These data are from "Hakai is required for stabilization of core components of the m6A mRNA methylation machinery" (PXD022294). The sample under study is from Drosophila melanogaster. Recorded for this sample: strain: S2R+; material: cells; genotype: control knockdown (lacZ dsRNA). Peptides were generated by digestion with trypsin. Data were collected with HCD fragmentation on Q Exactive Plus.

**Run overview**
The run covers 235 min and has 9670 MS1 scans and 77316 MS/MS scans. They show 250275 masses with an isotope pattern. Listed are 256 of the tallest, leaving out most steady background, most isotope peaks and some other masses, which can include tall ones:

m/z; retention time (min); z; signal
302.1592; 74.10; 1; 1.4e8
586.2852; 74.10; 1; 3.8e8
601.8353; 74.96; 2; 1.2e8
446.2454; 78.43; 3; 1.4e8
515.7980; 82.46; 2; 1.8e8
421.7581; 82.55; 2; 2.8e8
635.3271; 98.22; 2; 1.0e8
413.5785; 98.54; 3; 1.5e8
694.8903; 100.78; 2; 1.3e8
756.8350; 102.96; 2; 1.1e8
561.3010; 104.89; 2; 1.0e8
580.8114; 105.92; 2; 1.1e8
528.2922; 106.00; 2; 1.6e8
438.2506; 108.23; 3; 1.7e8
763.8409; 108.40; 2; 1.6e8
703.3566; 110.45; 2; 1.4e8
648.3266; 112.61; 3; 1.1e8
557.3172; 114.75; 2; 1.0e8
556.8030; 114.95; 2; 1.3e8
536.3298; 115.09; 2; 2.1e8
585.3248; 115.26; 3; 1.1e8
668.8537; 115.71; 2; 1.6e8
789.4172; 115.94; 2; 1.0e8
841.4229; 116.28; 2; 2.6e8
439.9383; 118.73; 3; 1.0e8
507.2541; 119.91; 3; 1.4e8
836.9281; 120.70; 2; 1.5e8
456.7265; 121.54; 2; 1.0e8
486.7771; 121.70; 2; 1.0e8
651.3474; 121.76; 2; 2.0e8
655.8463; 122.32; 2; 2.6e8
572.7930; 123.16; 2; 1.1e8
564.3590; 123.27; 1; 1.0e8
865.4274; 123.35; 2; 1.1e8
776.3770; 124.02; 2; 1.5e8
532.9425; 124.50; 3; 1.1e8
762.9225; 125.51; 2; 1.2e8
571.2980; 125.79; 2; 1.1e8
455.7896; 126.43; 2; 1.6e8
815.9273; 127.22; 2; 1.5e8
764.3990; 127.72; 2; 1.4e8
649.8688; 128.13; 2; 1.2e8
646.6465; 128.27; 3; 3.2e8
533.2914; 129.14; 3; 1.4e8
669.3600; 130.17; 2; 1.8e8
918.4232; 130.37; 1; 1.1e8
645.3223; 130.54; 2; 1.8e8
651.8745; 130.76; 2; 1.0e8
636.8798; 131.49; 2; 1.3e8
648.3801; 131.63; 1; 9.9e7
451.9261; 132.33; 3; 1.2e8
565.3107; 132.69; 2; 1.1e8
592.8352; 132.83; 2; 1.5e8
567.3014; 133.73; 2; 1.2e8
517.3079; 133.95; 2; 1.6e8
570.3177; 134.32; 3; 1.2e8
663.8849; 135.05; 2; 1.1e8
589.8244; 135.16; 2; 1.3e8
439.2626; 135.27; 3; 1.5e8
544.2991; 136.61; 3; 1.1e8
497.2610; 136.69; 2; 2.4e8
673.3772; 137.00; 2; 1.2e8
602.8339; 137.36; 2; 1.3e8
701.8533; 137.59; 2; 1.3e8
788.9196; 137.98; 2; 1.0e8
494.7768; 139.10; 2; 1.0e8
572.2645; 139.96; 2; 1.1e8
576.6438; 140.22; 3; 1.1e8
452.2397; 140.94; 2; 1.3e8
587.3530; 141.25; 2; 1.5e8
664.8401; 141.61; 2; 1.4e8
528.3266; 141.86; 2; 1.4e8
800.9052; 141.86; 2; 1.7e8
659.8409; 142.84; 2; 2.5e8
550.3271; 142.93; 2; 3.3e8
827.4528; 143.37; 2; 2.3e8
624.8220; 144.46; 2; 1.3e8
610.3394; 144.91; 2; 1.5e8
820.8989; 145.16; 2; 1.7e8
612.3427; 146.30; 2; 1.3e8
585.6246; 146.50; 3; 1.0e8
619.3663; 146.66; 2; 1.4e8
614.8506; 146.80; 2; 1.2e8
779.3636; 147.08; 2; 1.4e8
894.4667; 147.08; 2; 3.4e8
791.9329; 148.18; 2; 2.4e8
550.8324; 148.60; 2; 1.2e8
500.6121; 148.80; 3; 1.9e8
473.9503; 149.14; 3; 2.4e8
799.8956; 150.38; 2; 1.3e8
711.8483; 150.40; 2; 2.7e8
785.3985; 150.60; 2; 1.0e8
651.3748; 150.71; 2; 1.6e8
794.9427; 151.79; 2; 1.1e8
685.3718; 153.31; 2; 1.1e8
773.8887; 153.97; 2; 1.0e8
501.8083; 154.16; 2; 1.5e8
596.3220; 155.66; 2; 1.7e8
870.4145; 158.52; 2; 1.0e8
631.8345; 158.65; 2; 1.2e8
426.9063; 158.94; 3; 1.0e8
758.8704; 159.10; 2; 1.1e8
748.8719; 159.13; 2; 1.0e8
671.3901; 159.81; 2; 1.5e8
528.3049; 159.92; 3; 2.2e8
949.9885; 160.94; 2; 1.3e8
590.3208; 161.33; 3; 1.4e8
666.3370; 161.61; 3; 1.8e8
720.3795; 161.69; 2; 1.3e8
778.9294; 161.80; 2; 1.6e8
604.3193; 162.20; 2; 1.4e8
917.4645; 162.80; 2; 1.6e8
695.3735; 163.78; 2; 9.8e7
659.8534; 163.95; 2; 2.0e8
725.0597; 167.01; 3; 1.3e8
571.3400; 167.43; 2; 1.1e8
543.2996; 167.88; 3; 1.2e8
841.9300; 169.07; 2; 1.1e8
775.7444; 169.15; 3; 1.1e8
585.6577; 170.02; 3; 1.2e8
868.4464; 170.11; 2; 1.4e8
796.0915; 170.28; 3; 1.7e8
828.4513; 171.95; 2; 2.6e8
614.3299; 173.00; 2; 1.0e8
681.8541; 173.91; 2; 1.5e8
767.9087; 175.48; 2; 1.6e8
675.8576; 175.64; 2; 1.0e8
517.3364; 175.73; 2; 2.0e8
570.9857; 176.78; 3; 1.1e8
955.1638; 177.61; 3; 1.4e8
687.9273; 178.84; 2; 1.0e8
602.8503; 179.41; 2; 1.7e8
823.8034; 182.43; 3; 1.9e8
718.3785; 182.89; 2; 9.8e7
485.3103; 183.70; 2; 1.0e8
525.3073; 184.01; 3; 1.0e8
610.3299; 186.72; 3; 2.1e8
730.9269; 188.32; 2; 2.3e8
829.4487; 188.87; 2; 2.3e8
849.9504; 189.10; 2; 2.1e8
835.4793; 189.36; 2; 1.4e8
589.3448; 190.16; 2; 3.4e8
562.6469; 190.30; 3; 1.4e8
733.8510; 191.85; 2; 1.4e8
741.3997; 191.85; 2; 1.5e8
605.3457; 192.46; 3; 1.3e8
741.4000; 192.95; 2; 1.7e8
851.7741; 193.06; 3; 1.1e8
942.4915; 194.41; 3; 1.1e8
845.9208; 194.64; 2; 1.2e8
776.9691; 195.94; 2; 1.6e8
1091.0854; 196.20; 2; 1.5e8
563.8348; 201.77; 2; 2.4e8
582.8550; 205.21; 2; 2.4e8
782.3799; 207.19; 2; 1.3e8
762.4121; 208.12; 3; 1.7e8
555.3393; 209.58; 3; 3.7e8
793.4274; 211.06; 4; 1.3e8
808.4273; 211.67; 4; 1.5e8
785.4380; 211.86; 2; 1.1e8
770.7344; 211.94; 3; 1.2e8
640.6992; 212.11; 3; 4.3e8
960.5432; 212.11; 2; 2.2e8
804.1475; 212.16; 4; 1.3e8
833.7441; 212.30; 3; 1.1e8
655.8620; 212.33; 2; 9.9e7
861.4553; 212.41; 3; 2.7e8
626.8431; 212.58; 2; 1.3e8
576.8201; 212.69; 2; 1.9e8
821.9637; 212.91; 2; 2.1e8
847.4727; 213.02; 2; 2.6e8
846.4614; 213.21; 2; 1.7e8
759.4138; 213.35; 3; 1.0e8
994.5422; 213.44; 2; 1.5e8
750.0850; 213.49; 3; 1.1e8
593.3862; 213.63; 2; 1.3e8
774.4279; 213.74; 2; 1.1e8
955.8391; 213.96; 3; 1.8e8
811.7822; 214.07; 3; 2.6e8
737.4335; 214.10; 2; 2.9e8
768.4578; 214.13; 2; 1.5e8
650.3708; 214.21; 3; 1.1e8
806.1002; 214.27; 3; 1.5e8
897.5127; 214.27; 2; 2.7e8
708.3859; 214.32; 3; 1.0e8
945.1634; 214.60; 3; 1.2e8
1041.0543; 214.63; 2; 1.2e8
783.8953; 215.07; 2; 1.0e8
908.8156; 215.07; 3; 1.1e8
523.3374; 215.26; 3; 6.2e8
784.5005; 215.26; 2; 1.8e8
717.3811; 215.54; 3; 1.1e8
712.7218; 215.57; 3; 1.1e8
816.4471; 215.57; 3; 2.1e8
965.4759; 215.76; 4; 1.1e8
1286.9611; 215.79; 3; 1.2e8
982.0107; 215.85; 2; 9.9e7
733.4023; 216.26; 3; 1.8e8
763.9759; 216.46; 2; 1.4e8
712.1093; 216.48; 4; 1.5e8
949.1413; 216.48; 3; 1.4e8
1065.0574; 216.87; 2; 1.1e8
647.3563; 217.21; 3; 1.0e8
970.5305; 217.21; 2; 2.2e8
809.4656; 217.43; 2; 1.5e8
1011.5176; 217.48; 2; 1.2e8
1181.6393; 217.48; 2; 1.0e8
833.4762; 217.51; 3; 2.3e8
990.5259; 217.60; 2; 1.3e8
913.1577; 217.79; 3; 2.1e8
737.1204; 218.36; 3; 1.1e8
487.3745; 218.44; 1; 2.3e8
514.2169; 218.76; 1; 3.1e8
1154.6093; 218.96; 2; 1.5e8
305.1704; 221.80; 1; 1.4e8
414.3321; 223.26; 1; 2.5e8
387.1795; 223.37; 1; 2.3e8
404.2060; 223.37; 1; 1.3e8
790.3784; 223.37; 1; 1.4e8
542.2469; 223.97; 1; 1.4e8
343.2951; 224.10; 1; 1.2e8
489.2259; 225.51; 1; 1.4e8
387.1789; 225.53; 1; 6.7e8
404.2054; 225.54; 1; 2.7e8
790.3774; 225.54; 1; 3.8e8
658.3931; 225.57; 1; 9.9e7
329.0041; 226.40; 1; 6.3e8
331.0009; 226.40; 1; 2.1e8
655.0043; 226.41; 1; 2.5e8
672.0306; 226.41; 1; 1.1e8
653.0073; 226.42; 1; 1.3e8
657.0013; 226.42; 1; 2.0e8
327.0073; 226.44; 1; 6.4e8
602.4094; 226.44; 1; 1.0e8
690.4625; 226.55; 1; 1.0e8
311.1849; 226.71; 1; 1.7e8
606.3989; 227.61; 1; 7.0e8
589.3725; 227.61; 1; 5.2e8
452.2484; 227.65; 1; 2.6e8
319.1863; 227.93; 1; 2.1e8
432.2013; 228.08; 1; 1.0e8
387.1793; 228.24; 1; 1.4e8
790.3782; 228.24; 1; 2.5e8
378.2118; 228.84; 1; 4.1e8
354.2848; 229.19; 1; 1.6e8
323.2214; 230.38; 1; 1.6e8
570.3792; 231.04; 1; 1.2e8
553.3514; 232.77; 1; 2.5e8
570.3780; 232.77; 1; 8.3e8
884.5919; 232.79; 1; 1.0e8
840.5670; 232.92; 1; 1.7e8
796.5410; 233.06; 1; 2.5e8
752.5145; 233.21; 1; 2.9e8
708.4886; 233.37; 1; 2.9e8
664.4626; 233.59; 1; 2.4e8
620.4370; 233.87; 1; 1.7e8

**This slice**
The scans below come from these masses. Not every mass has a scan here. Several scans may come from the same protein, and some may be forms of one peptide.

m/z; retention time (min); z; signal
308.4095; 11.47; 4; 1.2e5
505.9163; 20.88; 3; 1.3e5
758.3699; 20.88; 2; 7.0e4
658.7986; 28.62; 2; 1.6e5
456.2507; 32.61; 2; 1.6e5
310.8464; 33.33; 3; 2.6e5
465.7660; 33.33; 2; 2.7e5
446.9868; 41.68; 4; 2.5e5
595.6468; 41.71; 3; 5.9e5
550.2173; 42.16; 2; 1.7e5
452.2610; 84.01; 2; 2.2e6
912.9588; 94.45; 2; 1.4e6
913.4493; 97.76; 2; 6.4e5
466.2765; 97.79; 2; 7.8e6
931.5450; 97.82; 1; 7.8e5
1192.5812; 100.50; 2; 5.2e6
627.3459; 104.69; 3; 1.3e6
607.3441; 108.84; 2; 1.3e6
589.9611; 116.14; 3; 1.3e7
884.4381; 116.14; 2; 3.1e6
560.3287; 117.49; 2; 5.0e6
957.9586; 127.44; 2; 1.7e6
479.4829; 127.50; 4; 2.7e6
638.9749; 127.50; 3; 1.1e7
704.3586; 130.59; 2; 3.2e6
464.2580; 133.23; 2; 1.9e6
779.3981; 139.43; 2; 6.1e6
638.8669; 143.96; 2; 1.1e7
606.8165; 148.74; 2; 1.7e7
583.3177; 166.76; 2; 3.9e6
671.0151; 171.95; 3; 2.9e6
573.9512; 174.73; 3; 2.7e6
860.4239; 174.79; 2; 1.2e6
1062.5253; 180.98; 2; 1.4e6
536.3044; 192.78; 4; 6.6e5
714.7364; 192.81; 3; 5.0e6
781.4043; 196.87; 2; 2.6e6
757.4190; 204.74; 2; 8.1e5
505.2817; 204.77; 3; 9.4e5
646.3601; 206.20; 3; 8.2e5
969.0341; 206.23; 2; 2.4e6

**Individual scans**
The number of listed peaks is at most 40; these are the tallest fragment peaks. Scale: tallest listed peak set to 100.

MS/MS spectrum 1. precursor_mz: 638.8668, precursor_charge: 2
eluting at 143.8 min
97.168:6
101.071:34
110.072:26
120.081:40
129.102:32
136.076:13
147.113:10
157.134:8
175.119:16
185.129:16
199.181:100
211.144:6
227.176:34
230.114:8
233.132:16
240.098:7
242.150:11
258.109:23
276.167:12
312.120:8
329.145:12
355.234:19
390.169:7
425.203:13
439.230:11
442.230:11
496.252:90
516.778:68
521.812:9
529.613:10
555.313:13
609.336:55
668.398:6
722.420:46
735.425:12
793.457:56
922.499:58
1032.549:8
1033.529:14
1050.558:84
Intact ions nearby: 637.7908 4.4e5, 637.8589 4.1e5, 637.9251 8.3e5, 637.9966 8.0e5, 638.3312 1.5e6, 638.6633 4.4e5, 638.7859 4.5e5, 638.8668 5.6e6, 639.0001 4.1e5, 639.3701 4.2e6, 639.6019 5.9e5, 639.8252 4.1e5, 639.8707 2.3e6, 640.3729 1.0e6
Best hit: LIQEALLGYTR
Confidence: very high, 99%
Assignments: 175.12 y1 | 276.17 y2 | 439.23 y3 | 496.25 y4 | 609.34 y5 | 722.42 y6 | 793.46 y7 | 922.50 y8 | 1050.56 y9 | 227.18 b2 | 355.23 b3 | 555.31 b5 | 668.40 b6 | 1032.55 y9-H2O | 1033.53 y9-NH3 | 516.78 y9-H2O(2+) | 199.18 a2 | 157.13 int(AL-CO) | 185.13 int(AL) | 230.11 int(QE-CO) | 240.10 int(QE-H2O) | 242.15 int(IQ) | 258.11 int(QE) | 329.15 int(QEA) | 442.23 int(IQEA) | 101.07 Q immonium | 136.08 Y immonium

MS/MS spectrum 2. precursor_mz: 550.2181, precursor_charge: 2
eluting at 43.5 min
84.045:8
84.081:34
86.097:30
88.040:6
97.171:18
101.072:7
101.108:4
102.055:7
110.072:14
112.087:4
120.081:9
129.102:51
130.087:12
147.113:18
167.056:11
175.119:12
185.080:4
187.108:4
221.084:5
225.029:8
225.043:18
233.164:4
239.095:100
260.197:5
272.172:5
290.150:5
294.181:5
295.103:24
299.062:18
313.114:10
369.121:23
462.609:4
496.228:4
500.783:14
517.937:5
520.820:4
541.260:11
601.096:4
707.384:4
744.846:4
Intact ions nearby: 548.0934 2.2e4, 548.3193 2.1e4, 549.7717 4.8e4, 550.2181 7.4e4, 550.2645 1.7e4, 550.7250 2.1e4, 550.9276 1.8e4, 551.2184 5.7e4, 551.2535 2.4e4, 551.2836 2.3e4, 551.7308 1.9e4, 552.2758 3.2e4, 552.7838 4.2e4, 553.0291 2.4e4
Best hit: unidentified

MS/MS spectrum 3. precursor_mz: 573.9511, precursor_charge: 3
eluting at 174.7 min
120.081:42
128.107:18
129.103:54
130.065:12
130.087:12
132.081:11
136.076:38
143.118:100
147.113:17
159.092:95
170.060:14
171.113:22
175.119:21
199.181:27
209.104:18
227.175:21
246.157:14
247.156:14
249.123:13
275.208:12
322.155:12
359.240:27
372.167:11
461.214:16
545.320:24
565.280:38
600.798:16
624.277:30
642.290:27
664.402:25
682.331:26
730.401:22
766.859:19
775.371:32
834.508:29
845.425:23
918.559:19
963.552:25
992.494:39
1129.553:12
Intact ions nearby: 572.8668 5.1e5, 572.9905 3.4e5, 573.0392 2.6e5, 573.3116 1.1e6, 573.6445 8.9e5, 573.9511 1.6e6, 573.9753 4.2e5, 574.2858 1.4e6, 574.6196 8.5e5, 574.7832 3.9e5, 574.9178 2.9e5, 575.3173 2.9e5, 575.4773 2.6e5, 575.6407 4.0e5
Best hit: GLWYAHFDGQWIAR
Confidence: very high, 99%
Assignments: 175.12 y1 | 246.16 y2 | 359.24 y3 | 545.32 y4 | 730.40 y6 | 845.43 y7 | 992.49 y8 | 1129.55 y9 | 565.28 y9(2+) | 600.80 y10(2+) | 682.33 y11(2+) | 775.37 y12(2+) | 171.11 b2 | 766.86 y12-NH3(2+) | 143.12 a2 | 209.10 int(AH) | 372.17 int(YAH) | 120.08 F immonium | 136.08 Y immonium | 159.09 W immonium

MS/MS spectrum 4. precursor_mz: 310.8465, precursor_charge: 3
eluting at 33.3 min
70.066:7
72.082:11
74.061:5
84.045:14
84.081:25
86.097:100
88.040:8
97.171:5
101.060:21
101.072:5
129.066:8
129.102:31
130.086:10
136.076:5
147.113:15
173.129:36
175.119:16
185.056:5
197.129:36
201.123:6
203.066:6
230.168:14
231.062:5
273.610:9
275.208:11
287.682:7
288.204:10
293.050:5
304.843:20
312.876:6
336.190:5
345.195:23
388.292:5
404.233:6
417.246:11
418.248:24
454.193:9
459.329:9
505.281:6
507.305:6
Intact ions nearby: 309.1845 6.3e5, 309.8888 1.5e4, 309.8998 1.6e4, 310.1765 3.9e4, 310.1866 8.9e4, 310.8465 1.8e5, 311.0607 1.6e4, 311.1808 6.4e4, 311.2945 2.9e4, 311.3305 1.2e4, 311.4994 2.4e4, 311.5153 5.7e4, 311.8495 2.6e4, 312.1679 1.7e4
Best hit: QIDDAIKK
Confidence: very high, 99%
Assignments: 147.11 y1 | 74.06 y1(2+) | 275.21 y2 | 388.29 y3 | 459.33 y4 | 230.17 y4(2+) | 287.68 y5(2+) | 345.20 y6(2+) | 129.10 y1-H2O | 130.09 y1-NH3 | 336.19 y6-H2O(2+) | 454.19 b4-H2O | 101.07 a1 | 304.84 precursor-H2O(3+) | 203.07 int(DD-CO) | 231.06 int(DD) | 84.05 Q-NH3 immonium | 84.08 K-NH3 immonium | 86.10 L/I immonium | 88.04 D immonium

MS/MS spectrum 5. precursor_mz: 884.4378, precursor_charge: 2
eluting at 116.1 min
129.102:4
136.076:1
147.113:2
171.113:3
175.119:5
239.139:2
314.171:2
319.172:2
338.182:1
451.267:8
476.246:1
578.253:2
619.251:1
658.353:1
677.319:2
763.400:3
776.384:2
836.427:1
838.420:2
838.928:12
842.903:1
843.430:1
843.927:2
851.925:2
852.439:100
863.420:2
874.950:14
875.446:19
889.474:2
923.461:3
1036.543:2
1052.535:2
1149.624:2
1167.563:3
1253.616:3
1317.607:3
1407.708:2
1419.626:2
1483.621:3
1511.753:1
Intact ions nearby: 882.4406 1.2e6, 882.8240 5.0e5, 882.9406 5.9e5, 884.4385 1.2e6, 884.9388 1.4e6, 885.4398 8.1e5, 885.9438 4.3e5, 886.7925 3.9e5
Best hit: M[Oxidation]GREEIISGVNDIYR
Confidence: very high, 99%
Assignments: 175.12 y1 | 338.18 y2 | 451.27 y3 | 836.43 y7 | 923.46 y8 | 1036.54 y9 | 1149.62 y10 | 1407.71 y12 | 619.25 b5 | 1317.61 b12 | 1253.62 b12-CH4SO | 852.44 precursor-CH4SO(2+) | 136.08 Y immonium

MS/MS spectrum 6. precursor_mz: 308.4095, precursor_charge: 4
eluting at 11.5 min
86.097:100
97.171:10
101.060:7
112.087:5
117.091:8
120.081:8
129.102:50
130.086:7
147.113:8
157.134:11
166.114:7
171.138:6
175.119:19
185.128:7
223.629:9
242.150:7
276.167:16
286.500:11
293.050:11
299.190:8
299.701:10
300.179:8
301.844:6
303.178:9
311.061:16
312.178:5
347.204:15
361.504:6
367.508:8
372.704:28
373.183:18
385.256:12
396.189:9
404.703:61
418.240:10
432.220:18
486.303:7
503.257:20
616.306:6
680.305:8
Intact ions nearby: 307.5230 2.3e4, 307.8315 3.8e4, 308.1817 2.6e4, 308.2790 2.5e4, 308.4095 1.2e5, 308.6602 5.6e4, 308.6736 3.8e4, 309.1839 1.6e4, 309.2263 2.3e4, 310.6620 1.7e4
Best hit: LRQEEEDRR
Confidence: high, 90%
Assignments: 175.12 y1 | 166.11 y2(2+) | 223.63 y3(2+) | 373.18 y8(3+) | 86.10 L/I immonium | 112.09 R-NH3 immonium

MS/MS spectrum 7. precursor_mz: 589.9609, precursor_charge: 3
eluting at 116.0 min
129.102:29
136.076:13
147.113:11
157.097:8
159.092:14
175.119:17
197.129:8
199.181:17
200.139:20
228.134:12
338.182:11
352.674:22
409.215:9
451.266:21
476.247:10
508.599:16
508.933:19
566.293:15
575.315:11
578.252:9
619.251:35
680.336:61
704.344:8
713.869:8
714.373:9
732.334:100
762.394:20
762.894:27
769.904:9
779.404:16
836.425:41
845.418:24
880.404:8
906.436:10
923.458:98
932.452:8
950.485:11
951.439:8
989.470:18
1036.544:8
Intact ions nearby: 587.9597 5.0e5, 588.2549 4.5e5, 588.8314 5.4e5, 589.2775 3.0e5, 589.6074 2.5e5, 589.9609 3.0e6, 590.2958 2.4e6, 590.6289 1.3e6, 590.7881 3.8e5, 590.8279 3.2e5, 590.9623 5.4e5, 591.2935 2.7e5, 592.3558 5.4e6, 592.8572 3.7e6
The same neutral mass as scan 5, at another charge and at about the same time. Shared peaks include scan 5's b5, y1, y2, y3, y7, y8 and y9.
Best hit: M[Oxidation]GREEIISGVNDIYR
Confidence: very high, 99%
Assignments: 175.12 y1 | 338.18 y2 | 451.27 y3 | 566.29 y4 | 680.34 y5 | 779.40 y6 | 836.43 y7 | 923.46 y8 | 1036.54 y9 | 575.32 y10(2+) | 619.25 b5 | 732.33 b6 | 845.42 b7 | 932.45 b8 | 989.47 b9 | 906.44 y8-NH3 | 704.34 a6 | 129.10 int(GV-CO) | 157.10 int(GV) | 136.08 Y immonium

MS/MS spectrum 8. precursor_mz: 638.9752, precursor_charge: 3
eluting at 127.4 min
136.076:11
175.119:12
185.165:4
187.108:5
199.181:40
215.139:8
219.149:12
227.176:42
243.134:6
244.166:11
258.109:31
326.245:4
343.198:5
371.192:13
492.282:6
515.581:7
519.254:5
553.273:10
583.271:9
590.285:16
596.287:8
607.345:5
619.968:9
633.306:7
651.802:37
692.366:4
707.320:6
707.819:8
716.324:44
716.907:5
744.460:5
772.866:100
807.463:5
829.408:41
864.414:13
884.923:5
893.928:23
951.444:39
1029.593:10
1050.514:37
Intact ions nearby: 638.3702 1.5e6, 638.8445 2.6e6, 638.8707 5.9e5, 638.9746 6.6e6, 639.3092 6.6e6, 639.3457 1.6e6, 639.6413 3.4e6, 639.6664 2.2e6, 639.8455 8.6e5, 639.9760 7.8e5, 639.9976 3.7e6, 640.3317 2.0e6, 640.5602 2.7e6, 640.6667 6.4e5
Best hit: GAEILEHEFNREWER
Confidence: very high, 99%
Assignments: 175.12 y1 | 583.27 y8(2+) | 651.80 y9(2+) | 716.32 y10(2+) | 772.87 y11(2+) | 829.41 y12(2+) | 553.27 y12(3+) | 893.93 y13(2+) | 596.29 y13(3+) | 619.97 y14(3+) | 258.11 b3 | 371.19 b4 | 707.32 y10-H2O(2+) | 884.92 y13-H2O(2+) | 343.20 a4 | 199.18 int(IL-CO) | 215.14 int(EI-CO) | 227.18 int(IL) | 243.13 int(EI) | 707.82 y10-H2O(2+)+i

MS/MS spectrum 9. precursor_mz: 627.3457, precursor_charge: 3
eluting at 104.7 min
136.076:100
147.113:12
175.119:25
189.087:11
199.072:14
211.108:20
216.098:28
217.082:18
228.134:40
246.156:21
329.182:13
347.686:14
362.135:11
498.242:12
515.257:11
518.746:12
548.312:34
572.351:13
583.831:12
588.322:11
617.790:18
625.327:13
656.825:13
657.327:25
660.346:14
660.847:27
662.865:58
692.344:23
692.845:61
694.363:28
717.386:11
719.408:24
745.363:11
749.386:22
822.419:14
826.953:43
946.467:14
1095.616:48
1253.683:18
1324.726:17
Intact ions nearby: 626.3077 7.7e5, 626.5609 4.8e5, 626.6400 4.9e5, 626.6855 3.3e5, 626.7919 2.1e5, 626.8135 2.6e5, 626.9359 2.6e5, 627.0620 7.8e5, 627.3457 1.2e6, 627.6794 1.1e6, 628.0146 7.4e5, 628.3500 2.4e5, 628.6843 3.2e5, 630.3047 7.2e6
Best hit: VQSQIASAPLELKENPR
Confidence: very high, 99%
Assignments: 175.12 y1 | 515.26 y4 | 1095.62 y9 | 548.31 y9(2+) | 583.83 y10(2+) | 1253.68 y11 | 1324.73 y12 | 662.87 y12(2+) | 719.41 y13(2+) | 826.95 y15(2+) | 228.13 b2 | 211.11 b2-NH3 | 329.18 int(SQI)

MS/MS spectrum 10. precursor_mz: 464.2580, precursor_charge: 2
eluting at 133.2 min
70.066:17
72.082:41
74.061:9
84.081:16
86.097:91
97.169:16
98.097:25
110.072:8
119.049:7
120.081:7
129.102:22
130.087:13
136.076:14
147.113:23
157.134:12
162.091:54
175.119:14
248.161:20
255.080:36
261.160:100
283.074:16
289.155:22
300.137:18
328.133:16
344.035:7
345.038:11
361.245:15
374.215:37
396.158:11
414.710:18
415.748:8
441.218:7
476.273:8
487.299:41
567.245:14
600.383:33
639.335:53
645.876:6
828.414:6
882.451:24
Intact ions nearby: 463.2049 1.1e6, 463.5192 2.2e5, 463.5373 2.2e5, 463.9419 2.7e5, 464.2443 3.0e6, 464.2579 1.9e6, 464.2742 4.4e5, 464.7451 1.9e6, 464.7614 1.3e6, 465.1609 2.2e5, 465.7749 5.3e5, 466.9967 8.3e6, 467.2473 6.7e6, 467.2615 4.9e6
Best hit: C[Nethylmaleimide]VLIAQR
Confidence: high, 95%
Assignments: 175.12 y1 | 374.22 y3 | 487.30 y4 | 600.38 y5 | 328.13 b2 | 441.22 b3 | 300.14 a2 | 72.08 V immonium | 86.10 L/I immonium

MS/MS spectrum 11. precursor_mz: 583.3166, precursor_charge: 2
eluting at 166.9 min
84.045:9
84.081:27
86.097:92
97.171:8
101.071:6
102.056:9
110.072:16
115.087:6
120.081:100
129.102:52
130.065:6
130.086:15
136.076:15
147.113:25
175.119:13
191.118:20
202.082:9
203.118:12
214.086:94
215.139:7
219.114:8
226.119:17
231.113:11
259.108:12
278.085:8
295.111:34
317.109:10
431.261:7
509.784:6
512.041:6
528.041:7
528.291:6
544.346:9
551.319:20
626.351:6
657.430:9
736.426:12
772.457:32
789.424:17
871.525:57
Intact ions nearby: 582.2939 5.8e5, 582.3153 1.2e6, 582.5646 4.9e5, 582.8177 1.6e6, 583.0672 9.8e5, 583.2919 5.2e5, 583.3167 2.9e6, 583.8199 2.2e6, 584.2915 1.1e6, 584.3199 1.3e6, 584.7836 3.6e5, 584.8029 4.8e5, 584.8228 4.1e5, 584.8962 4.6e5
Best hit: FM[Oxidation]VDILNAVK
Confidence: very high, 99%
Assignments: 147.11 y1 | 431.26 y4 | 544.35 y5 | 657.43 y6 | 772.46 y7 | 871.53 y8 | 509.78 y9(2+) | 295.11 b2 | 129.10 y1-H2O | 130.09 y1-NH3 | 231.11 b2-CH4SO | 551.32 precursor-CH4SO(2+) | 84.08 K-NH3 immonium | 86.10 L/I immonium | 120.08 F immonium

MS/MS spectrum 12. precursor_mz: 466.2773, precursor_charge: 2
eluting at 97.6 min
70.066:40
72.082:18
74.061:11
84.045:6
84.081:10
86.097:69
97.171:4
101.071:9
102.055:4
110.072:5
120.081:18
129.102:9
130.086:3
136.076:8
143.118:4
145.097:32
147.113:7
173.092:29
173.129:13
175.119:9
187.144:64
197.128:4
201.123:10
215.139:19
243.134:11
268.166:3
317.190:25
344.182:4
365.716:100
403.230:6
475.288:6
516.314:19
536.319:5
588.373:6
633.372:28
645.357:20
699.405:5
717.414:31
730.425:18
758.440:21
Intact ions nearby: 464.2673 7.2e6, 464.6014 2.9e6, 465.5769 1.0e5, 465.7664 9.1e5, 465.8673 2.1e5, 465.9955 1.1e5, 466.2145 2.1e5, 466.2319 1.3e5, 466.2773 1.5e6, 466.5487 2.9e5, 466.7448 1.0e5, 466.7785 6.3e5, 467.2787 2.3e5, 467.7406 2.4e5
Best hit: TIEIASGLK
Confidence: very high, 99%
Assignments: 147.11 y1 | 475.29 y5 | 588.37 y6 | 717.41 y7 | 215.14 b2 | 344.18 b3 | 129.10 y1-H2O | 130.09 y1-NH3 | 699.41 y7-H2O | 197.13 b2-H2O | 74.06 a1 | 187.14 a2 | 84.05 E-H2O immonium | 84.08 K-NH3 immonium | 86.10 L/I immonium | 102.06 E immonium

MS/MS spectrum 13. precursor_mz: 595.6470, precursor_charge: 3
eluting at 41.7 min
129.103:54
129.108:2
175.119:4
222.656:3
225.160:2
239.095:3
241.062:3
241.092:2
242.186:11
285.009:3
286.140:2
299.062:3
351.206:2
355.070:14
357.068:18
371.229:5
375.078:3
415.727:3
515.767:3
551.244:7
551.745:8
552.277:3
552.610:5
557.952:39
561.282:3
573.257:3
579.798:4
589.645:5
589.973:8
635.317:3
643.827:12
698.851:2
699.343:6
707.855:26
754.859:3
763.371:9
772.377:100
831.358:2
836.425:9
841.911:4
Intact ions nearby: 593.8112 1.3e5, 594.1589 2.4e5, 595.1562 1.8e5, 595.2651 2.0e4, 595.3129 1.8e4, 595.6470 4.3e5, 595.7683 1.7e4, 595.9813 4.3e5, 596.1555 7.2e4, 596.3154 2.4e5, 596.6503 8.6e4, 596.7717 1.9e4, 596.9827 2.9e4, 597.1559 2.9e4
Best hit: LKEQQQAEEQERLR
Confidence: very high, 99%
Assignments: 175.12 y1 | 222.66 y3(2+) | 351.21 y5(2+) | 415.73 y6(2+) | 515.77 y8(2+) | 579.80 y9(2+) | 643.83 y10(2+) | 707.86 y11(2+) | 772.38 y12(2+) | 836.43 y13(2+) | 557.95 y13(3+) | 242.19 b2 | 371.23 b3 | 635.32 y10-NH3(2+) | 698.85 y11-H2O(2+) | 699.34 y11-NH3(2+) | 763.37 y12-H2O(2+) | 225.16 b2-NH3 | 589.65 precursor-H2O(3+) | 589.97 precursor-NH3(3+)

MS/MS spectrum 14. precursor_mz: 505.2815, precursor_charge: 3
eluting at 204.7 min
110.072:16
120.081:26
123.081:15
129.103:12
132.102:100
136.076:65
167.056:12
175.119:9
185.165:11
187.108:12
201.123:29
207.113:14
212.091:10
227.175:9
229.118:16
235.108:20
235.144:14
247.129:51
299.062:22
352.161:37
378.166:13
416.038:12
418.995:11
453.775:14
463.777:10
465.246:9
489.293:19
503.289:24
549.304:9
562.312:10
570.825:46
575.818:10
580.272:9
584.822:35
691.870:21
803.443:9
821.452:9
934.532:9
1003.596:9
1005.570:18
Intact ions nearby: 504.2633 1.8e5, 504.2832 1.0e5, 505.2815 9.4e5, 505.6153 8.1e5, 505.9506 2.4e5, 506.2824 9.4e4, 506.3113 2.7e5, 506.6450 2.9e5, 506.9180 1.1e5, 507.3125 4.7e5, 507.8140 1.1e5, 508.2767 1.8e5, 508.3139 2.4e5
Best hit: VDHIDKLLAYVDL
Confidence: very high, 99%
Assignments: 132.10 y1 | 247.13 y2 | 352.16 b3 | 465.25 b4 | 580.27 b5 | 821.45 b7 | 934.53 b8 | 1005.57 b9 | 503.29 b9(2+) | 584.82 b10(2+) | 691.87 b12(2+) | 229.12 y2-H2O | 803.44 b7-H2O | 575.82 b10-H2O(2+) | 187.11 a2 | 207.11 int(AY-CO) | 227.18 int(LL) | 235.11 int(AY) | 378.17 int(YVD) | 110.07 H immonium | 136.08 Y immonium

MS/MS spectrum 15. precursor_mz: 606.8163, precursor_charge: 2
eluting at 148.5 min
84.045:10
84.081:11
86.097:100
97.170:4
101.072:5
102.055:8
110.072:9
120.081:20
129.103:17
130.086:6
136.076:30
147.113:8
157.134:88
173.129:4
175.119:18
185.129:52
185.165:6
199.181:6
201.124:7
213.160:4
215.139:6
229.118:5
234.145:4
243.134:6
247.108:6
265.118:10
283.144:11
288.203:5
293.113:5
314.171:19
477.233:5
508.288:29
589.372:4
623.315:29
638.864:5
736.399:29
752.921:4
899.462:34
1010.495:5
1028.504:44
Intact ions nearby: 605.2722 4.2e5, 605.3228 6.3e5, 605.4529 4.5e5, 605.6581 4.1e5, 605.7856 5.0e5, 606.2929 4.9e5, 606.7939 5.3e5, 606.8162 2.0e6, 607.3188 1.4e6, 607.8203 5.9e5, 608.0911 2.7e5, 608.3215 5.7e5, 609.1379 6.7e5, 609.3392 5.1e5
Best hit: no reliable match

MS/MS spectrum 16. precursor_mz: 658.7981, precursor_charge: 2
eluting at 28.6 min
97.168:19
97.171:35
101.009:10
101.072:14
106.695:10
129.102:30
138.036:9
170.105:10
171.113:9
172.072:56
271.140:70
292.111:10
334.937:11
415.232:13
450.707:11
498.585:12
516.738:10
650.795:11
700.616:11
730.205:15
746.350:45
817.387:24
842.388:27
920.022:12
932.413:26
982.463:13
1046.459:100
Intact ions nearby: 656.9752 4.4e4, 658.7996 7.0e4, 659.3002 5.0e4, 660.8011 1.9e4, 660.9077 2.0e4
Best hit: NGVNDASPM[Oxidation]GPNK
Confidence: very high, 99%
Assignments: 415.23 y4 | 746.35 y7 | 817.39 y8 | 932.41 y9 | 1046.46 y10 | 172.07 b2 | 271.14 b3 | 129.10 y1-H2O | 982.46 y10-CH4SO

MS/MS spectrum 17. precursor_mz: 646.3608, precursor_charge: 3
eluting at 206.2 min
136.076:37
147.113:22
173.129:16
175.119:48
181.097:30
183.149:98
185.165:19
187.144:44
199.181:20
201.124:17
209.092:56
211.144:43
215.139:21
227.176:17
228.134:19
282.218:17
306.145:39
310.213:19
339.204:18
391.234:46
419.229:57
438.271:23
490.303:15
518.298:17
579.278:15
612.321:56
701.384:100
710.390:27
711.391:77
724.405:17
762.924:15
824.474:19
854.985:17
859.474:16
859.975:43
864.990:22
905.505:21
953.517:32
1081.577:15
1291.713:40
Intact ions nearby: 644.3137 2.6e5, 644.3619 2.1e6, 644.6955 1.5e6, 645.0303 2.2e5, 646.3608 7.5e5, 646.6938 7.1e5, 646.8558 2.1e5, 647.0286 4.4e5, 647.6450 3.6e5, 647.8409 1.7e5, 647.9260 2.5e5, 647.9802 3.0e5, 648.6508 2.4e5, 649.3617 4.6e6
Best hit: [Gln->pyro-Glu]-QPPLVQPIQEIVTAQHR
Confidence: very high, 99%
Assignments: 175.12 y1 | 612.32 y5 | 711.39 y6 | 824.47 y7 | 953.52 y8 | 1081.58 y9 | 1291.71 y11 | 710.39 y12(2+) | 864.99 y15(2+) | 209.09 b2 | 306.15 b3 | 419.23 b4 | 518.30 b5 | 701.38 y12-H2O(2+) | 181.10 a2 | 391.23 a4 | 490.30 a5 | 173.13 int(VT-CO) | 183.15 int(PL-CO) | 201.12 int(VT) | 211.14 int(PL) | 228.13 int(VQ) | 310.21 int(PLV) | 339.20 int(QPI) | 438.27 int(PLVQ)

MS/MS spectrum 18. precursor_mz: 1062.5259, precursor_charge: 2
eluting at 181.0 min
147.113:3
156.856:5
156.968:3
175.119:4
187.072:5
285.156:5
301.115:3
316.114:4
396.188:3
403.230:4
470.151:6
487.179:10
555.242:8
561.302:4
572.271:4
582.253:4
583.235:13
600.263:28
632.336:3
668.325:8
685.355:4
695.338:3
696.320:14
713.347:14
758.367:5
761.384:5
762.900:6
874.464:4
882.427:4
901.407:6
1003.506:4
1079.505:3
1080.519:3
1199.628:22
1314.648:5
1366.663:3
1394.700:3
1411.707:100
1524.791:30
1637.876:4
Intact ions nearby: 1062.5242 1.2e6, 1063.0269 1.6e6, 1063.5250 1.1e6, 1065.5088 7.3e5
Best hit: DAEGNILPDPVELEASAAGQK
Confidence: very high, 99%
Assignments: 147.11 y1 | 403.23 y4 | 561.30 y6 | 632.34 y7 | 761.38 y8 | 874.46 y9 | 1003.51 y10 | 1199.63 y12 | 1314.65 y13 | 1411.71 y14 | 1524.79 y15 | 762.90 y15(2+) | 1637.88 y16 | 187.07 b2 | 316.11 b3 | 487.18 b5 | 600.26 b6 | 713.35 b7 | 470.15 b5-NH3 | 582.25 b6-H2O | 583.24 b6-NH3 | 695.34 b7-H2O | 696.32 b7-NH3 | 572.27 a6 | 685.36 a7 | 285.16 int(GNI) | 301.12 int(EGN)

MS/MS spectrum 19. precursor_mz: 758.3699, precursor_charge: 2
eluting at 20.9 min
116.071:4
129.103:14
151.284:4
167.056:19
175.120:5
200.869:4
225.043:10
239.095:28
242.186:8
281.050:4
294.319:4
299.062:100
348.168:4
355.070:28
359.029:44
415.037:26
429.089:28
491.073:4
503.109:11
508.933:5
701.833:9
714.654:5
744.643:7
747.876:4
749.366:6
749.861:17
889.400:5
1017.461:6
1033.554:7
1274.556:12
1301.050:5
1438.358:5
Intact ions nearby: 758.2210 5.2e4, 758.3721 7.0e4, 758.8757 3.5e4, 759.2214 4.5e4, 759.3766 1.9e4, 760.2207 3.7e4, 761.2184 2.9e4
Against scan 13, this peptide measures about 269.19 Da lighter. Shared peaks include scan 13's b2 and y1. Moved by the same mass, divided by the ion's charge: that scan's y13(2+) to 701.83 (y11(2+) here).
Best hit: LKEQQQAEEQER
Confidence: high, 90%
Assignments: 175.12 y1 | 889.40 y7 | 1017.46 y8 | 1274.56 y10 | 701.83 y11(2+) | 242.19 b2 | 749.37 precursor-H2O(2+) | 749.86 precursor-NH3(2+)

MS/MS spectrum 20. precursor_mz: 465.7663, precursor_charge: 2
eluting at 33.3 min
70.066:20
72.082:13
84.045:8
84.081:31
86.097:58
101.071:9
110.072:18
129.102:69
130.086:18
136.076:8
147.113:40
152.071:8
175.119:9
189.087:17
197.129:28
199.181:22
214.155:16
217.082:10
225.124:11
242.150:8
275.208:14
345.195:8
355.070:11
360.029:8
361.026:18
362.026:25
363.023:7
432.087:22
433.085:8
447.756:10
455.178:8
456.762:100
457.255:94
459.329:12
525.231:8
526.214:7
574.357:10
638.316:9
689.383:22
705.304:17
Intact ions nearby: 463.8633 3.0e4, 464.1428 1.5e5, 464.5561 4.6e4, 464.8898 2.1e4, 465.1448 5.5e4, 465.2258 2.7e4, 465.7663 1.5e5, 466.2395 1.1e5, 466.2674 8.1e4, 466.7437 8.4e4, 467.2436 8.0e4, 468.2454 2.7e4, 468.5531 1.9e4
The same neutral mass as scan 4, at another charge and at about the same time. The peaks in common include scan 4's y1, y2, y4 and y6(2+).
Best hit: QIDDAIKK
Confidence: very high, 98%
Assignments: 147.11 y1 | 275.21 y2 | 459.33 y4 | 574.36 y5 | 689.38 y6 | 345.20 y6(2+) | 242.15 b2 | 129.10 y1-H2O | 130.09 y1-NH3 | 225.12 b2-NH3 | 455.18 b4-NH3 | 525.23 b5-H2O | 526.21 b5-NH3 | 638.32 b6-H2O | 101.07 a1 | 214.16 a2 | 456.76 precursor-H2O(2+) | 457.26 precursor-NH3(2+) | 84.05 Q-NH3 immonium | 84.08 K-NH3 immonium | 86.10 L/I immonium

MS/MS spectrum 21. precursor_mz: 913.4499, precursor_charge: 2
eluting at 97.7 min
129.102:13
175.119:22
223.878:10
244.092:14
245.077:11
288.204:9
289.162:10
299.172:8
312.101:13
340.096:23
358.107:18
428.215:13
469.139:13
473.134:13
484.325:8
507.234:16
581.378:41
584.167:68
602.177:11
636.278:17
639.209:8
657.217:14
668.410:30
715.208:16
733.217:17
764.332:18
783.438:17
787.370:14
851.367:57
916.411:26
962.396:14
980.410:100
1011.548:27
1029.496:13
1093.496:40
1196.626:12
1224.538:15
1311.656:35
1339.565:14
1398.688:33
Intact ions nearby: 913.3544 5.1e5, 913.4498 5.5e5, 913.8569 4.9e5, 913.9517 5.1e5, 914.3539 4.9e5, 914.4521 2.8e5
Best hit: LANESN[Deamidated]GQVEDSPPVIR
Confidence: very high, 98%
Assignments: 175.12 y1 | 288.20 y2 | 484.33 y4 | 581.38 y5 | 668.41 y6 | 783.44 y7 | 1011.55 y9 | 1196.63 y11 | 1311.66 y12 | 1398.69 y13 | 299.17 b3 | 428.22 b4

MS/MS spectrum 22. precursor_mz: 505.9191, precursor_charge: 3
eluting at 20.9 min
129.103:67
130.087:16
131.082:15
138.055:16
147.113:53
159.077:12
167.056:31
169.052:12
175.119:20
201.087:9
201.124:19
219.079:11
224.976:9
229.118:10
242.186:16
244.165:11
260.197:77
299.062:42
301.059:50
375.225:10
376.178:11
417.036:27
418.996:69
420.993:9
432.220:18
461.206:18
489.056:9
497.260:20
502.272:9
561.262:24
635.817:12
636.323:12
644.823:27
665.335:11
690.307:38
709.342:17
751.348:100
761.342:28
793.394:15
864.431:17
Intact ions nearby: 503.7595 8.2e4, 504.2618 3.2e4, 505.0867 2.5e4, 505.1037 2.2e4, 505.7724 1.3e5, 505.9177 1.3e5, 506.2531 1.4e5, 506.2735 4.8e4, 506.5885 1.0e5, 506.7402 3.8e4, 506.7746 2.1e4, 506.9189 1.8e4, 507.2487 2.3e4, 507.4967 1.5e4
Best hit: LKEQQQAEEQER
Confidence: high, 90%
Assignments: 175.12 y1 | 432.22 y3 | 561.26 y4 | 690.31 y5 | 761.34 y6 | 242.19 b2

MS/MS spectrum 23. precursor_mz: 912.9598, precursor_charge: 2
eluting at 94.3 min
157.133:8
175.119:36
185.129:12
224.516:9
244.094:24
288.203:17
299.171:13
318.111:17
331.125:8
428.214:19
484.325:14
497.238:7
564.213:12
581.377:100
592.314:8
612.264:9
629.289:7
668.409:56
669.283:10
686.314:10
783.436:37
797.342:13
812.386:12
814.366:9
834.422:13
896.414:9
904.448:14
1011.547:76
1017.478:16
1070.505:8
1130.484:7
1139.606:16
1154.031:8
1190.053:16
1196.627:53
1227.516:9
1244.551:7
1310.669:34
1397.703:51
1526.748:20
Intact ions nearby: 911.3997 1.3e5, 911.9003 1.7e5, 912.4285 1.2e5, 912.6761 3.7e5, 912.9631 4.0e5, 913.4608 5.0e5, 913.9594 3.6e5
Relative to scan 21, this peptide measures about 0.98 Da lighter. The peaks in common include scan 21's y1, y2, y4, y5, y6, y7, y9 and y11. Moved by the same mass: scan 21's y12 to 1310.67, y13 to 1397.70.
Best hit: LANESNGQVEDSPPVIR
Confidence: very high, 99%
Assignments: 175.12 y1 | 288.20 y2 | 484.33 y4 | 581.38 y5 | 668.41 y6 | 783.44 y7 | 1011.55 y9 | 1139.61 y10 | 1196.63 y11 | 1310.67 y12 | 1397.70 y13 | 1526.75 y14 | 185.13 b2 | 299.17 b3 | 428.21 b4 | 629.29 b6 | 686.31 b7 | 814.37 b8 | 812.39 y15-NH3(2+) | 497.24 b5-H2O | 612.26 b6-NH3 | 669.28 b7-NH3 | 797.34 b8-NH3 | 896.41 b9-NH3 | 1227.52 b12-NH3 | 157.13 a2 | 904.45 precursor-NH3(2+) | 244.09 int(NE) | 331.13 int(NES)

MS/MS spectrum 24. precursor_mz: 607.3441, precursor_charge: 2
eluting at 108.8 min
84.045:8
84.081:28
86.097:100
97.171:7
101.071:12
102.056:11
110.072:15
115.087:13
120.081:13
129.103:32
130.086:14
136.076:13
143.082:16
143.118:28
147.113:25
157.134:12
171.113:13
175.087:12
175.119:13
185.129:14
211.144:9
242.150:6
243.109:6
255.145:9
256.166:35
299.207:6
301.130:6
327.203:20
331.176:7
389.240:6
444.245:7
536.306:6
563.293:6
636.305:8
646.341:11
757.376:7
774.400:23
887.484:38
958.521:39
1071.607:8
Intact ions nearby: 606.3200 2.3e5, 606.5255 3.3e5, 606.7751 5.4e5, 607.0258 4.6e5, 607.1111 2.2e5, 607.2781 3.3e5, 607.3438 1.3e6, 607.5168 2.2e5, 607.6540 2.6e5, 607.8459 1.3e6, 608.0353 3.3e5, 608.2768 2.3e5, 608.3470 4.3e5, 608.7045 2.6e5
Best hit: AALALQEQLEK
Confidence: very high, 99%
Assignments: 147.11 y1 | 389.24 y3 | 646.34 y5 | 774.40 y6 | 887.48 y7 | 444.25 y7(2+) | 958.52 y8 | 1071.61 y9 | 536.31 y9(2+) | 143.08 b2 | 256.17 b3 | 327.20 b4 | 129.10 y1-H2O | 130.09 y1-NH3 | 757.38 y6-NH3 | 115.09 a2 | 299.21 a4 | 157.13 int(AL-CO) | 185.13 int(AL) | 242.15 int(LQ) | 84.05 E-H2O immonium | 84.08 K-NH3 immonium | 86.10 L/I immonium | 101.07 Q immonium | 102.06 E immonium

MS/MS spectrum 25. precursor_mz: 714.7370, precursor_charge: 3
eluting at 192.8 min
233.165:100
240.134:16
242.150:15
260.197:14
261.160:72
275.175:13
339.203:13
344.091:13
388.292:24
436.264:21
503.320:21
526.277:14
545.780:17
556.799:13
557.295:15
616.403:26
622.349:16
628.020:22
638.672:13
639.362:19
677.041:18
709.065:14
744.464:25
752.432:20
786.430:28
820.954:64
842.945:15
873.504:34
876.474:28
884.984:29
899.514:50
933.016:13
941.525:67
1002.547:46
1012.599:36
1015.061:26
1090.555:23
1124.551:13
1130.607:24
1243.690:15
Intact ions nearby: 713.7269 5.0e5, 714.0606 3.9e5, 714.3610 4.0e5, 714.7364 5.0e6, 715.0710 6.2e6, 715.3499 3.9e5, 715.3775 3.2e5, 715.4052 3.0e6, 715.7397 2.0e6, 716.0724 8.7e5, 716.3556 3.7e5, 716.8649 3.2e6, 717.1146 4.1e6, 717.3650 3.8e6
Best hit: LFLQHFLLQEEQLDKLK
Confidence: very high, 99%
Assignments: 260.20 y2 | 388.29 y3 | 503.32 y4 | 616.40 y5 | 744.46 y6 | 873.50 y7 | 1002.55 y8 | 1130.61 y9 | 1243.69 y10 | 622.35 y10(2+) | 752.43 y12(2+) | 820.95 y13(2+) | 884.98 y14(2+) | 941.53 y15(2+) | 628.02 y15(3+) | 1015.06 y16(2+) | 677.04 y16(3+) | 261.16 b2 | 639.36 b5 | 786.43 b6 | 899.51 b7 | 1012.60 b8 | 556.80 y9-H2O(2+) | 557.30 y9-NH3(2+) | 876.47 y14-NH3(2+) | 233.17 a2 | 709.07 precursor-NH3(3+) | 242.15 int(LQ) | 526.28 int(FLQH)

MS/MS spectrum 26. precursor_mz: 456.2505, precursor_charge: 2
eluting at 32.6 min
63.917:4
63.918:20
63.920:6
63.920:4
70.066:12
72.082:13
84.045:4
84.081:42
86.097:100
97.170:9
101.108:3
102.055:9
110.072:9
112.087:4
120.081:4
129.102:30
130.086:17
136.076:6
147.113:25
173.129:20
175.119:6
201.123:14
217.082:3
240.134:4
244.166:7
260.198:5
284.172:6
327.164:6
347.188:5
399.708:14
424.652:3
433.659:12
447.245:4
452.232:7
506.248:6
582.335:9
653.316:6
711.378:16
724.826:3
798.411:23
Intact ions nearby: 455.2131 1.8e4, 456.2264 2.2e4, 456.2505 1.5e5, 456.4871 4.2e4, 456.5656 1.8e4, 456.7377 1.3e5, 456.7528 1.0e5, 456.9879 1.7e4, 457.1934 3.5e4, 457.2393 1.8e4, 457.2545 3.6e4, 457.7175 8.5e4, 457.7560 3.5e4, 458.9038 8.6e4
Best hit: LSEANLHK
Confidence: high, 85%
Other candidates: other, very low, 15%
Assignments: 147.11 y1 | 284.17 y2 | 582.34 y5 | 711.38 y6 | 798.41 y7 | 399.71 y7(2+) | 201.12 b2 | 129.10 y1-H2O | 130.09 y1-NH3 | 347.19 y6-H2O(2+) | 173.13 a2 | 447.25 precursor-H2O(2+) | 217.08 int(SE) | 84.05 E-H2O immonium | 84.08 K-NH3 immonium | 86.10 L/I immonium | 101.11 K immonium | 102.06 E immonium | 110.07 H immonium

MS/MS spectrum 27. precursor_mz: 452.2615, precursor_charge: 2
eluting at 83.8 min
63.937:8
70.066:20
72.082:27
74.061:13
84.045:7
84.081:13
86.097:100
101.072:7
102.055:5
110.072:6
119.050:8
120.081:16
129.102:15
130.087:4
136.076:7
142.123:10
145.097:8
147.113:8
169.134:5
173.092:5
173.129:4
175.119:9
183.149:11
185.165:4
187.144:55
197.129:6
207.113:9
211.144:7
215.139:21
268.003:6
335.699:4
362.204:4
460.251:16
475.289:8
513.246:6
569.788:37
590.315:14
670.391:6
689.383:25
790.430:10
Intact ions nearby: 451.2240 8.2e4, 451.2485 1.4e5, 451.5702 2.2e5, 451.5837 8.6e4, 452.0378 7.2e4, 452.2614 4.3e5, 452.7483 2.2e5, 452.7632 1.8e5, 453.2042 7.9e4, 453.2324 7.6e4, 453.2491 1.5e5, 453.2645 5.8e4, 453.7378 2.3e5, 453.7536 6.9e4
Best hit: LTVDLNTK
Confidence: very high, 99%
Assignments: 147.11 y1 | 362.20 y3 | 475.29 y4 | 590.32 y5 | 689.38 y6 | 790.43 y7 | 215.14 b2 | 129.10 y1-H2O | 130.09 y1-NH3 | 197.13 b2-H2O | 187.14 a2 | 72.08 V immonium | 74.06 T immonium | 84.08 K-NH3 immonium | 86.10 L/I immonium

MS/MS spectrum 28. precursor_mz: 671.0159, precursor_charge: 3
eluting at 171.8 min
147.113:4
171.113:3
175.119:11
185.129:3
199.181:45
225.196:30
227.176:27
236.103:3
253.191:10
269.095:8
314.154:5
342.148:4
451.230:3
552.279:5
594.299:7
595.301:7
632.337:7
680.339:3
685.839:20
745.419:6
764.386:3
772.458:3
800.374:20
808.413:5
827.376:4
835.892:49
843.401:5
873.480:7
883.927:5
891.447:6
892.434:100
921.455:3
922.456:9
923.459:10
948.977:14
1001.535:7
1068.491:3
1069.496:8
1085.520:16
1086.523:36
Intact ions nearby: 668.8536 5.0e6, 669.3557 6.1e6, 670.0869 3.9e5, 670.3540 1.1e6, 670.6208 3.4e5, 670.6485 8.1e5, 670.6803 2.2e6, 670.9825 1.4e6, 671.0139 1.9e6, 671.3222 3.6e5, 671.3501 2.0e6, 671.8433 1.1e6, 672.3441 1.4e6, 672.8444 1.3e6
Best hit: LLLANDEREIYQTFER picked at isotope +1
Confidence: very high, 99%
Assignments: 175.12 y1 | 451.23 y3 | 552.28 y4 | 680.34 y5 | 843.40 y6 | 1085.52 y8 | 685.84 y10(2+) | 800.37 y12(2+) | 835.89 y13(2+) | 892.43 y14(2+) | 948.98 y15(2+) | 227.18 b2 | 1068.49 y8-NH3 | 827.38 y13-NH3(2+) | 883.93 y14-NH3(2+) | 199.18 a2 | 185.13 int(LA) | 1069.50 y8-NH3+i | 1086.52 y8+i

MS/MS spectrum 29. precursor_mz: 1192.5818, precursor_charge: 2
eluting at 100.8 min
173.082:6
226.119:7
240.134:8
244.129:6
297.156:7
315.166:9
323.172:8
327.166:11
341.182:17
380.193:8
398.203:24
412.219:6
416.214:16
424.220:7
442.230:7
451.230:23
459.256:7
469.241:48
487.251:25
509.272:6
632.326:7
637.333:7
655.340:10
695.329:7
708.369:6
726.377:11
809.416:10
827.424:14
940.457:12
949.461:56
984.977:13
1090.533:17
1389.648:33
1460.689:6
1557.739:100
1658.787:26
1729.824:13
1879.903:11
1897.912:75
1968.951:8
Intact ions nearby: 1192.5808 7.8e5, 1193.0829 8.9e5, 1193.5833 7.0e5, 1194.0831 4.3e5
Best hit: unassigned

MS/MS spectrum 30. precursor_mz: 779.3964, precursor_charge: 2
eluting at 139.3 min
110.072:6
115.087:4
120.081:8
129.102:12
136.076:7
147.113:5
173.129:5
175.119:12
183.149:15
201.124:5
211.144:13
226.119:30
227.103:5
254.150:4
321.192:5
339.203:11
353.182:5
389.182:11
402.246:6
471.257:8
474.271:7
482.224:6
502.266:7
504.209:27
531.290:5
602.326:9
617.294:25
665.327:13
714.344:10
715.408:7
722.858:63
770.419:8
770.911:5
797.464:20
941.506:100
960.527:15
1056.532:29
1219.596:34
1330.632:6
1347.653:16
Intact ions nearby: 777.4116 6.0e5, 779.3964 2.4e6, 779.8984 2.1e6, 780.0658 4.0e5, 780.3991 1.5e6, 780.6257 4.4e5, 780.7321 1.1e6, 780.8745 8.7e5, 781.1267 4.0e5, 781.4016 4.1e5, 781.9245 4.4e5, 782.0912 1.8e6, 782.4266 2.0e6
Best hit: LPQYDPELAENLR
Confidence: very high, 99%
Assignments: 175.12 y1 | 402.25 y3 | 531.29 y4 | 602.33 y5 | 715.41 y6 | 941.51 y8 | 471.26 y8(2+) | 1056.53 y9 | 1219.60 y10 | 1347.65 y11 | 722.86 y12(2+) | 211.14 b2 | 339.20 b3 | 502.27 b4 | 617.29 b5 | 714.34 b6 | 1330.63 y11-NH3 | 665.33 y11-H2O(2+) | 321.19 b3-H2O | 183.15 a2 | 474.27 a4 | 226.12 int(PQ) | 227.10 int(PE) | 389.18 int(PQY) | 504.21 int(PQYD) | 136.08 Y immonium

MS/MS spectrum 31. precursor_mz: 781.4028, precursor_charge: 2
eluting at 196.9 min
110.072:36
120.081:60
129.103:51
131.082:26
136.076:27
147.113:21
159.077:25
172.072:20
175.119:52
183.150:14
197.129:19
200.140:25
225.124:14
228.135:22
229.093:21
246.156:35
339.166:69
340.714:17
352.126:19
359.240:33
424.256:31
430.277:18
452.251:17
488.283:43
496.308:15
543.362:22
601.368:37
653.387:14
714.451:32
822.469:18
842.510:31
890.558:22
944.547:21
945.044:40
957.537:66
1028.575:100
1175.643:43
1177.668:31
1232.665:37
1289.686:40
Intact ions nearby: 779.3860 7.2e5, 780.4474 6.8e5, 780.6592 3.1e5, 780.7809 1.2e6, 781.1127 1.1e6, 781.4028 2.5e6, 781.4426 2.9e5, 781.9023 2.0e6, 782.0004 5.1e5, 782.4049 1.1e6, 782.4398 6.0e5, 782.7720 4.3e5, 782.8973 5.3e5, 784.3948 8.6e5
Best hit: SANGGFADQLLELAR
Confidence: very high, 99%
Assignments: 175.12 y1 | 246.16 y2 | 359.24 y3 | 488.28 y4 | 601.37 y5 | 714.45 y6 | 842.51 y7 | 957.54 y8 | 1028.58 y9 | 1175.64 y10 | 1232.67 y11 | 1289.69 y12 | 159.08 b2 | 131.08 a2 | 172.07 int(NG) | 229.09 int(NGG) | 120.08 F immonium

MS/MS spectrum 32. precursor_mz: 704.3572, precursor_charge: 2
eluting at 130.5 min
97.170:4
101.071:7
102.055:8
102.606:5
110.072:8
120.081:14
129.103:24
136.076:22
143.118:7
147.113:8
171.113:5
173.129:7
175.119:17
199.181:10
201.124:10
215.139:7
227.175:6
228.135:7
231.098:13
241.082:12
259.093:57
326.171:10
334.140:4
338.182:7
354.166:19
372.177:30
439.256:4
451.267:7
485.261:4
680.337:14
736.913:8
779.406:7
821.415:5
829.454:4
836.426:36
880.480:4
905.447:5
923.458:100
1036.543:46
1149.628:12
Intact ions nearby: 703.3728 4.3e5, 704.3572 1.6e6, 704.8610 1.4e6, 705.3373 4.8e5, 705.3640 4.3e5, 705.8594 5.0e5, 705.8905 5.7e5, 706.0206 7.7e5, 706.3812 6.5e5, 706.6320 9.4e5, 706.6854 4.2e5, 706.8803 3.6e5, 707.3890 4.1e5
Compared with scan 7, this peptide measures about 360.16 Da lighter. The peaks in common include that scan's y1, y2, y3, y5, y6, y7, y8 and y9. Shifted by that mass: that scan's b5 to 259.09 (b2 here), b6 to 372.18 (b3 here), b7 to 485.26 (b4 here).
Best hit: EEIISGVNDIYR
Confidence: very high, 99%
Assignments: 175.12 y1 | 338.18 y2 | 451.27 y3 | 680.34 y5 | 779.41 y6 | 836.43 y7 | 923.46 y8 | 1036.54 y9 | 1149.63 y10 | 259.09 b2 | 372.18 b3 | 485.26 b4 | 905.45 y8-H2O | 241.08 b2-H2O | 354.17 b3-H2O | 102.06 a1 | 231.10 a2 | 173.13 int(IS-CO) | 199.18 int(II-CO) | 201.12 int(IS) | 227.18 int(II) | 136.08 Y immonium

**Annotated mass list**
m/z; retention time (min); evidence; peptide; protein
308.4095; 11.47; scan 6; LRQEEEDRR; jar
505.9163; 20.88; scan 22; LKEQQQAEEQER; jar
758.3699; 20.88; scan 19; LKEQQQAEEQER; jar
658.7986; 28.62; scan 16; NGVNDASPM[Oxidation]GPNK; jar
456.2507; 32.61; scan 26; LSEANLHK; CG9004
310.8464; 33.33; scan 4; QIDDAIKK; jar
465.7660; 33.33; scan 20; QIDDAIKK; jar
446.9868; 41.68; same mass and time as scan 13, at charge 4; LKEQQQAEEQERLR; jar
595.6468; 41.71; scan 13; LKEQQQAEEQERLR; jar
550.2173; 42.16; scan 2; unassigned; -
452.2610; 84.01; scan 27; LTVDLNTK; jar
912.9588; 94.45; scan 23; LANESNGQVEDSPPVIR; jar
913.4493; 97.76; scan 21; LANESN[Deamidated]GQVEDSPPVIR; jar
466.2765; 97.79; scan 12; TIEIASGLK; jar
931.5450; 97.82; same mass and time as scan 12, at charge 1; TIEIASGLK; jar
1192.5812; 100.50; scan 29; unassigned; -
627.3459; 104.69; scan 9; VQSQIASAPLELKENPR; CG9004
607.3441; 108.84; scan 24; AALALQEQLEK; jar
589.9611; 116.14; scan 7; M[Oxidation]GREEIISGVNDIYR; jar
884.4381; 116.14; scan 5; M[Oxidation]GREEIISGVNDIYR; jar
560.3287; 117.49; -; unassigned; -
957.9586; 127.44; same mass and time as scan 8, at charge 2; GAEILEHEFNREWER; jar
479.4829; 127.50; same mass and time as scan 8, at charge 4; GAEILEHEFNREWER; jar
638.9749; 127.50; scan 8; GAEILEHEFNREWER; jar
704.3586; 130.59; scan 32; EEIISGVNDIYR; jar
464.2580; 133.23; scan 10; C[Nethylmaleimide]VLIAQR; jar
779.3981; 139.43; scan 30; LPQYDPELAENLR; CG9004
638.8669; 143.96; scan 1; LIQEALLGYTR; CG9004
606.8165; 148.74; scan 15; unassigned; -
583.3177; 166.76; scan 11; FM[Oxidation]VDILNAVK; CG9004
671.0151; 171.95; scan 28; LLLANDEREIYQTFER picked at isotope +1; CG9004
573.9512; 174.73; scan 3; GLWYAHFDGQWIAR; jar
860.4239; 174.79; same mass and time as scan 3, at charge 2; GLWYAHFDGQWIAR; jar
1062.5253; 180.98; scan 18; DAEGNILPDPVELEASAAGQK; CG9004
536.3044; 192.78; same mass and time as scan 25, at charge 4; LFLQHFLLQEEQLDKLK; CG9004
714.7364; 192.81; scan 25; LFLQHFLLQEEQLDKLK; CG9004
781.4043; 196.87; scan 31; SANGGFADQLLELAR; CG9004
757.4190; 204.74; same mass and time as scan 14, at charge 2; VDHIDKLLAYVDL; CG9004
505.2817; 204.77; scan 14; VDHIDKLLAYVDL; CG9004
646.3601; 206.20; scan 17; [Gln->pyro-Glu]-QPPLVQPIQEIVTAQHR; jar
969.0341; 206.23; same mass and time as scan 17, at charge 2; [Gln->pyro-Glu]-QPPLVQPIQEIVTAQHR; jar

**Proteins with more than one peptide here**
- Scans 1, 9, 11, 14, 18, 25, 26, 28, 30 and 31: 10 peptides of Nucleolar MIF4G domain-containing protein 1 homolog (CG9004, Q9W020). These scans cover residues 304-324, 362-369, 393-403, 522-538, 541-550, 557-569, 629-643, 782-797, 813-829 and 842-854 of its 854 residues.
- Scans 3, 4, 5, 6, 7, 8, 10, 12, 13, 16, 17, 19, 20, 21, 22, 23, 24, 27 and 32: 15 peptides of Myosin heavy chain 95F (jar, Q01989). These scans cover residues 811-817, 848-879, 905-926, 971-990, 1015-1044, 1130-1146, 1164-1177 and 1214-1228 of its 1253 residues.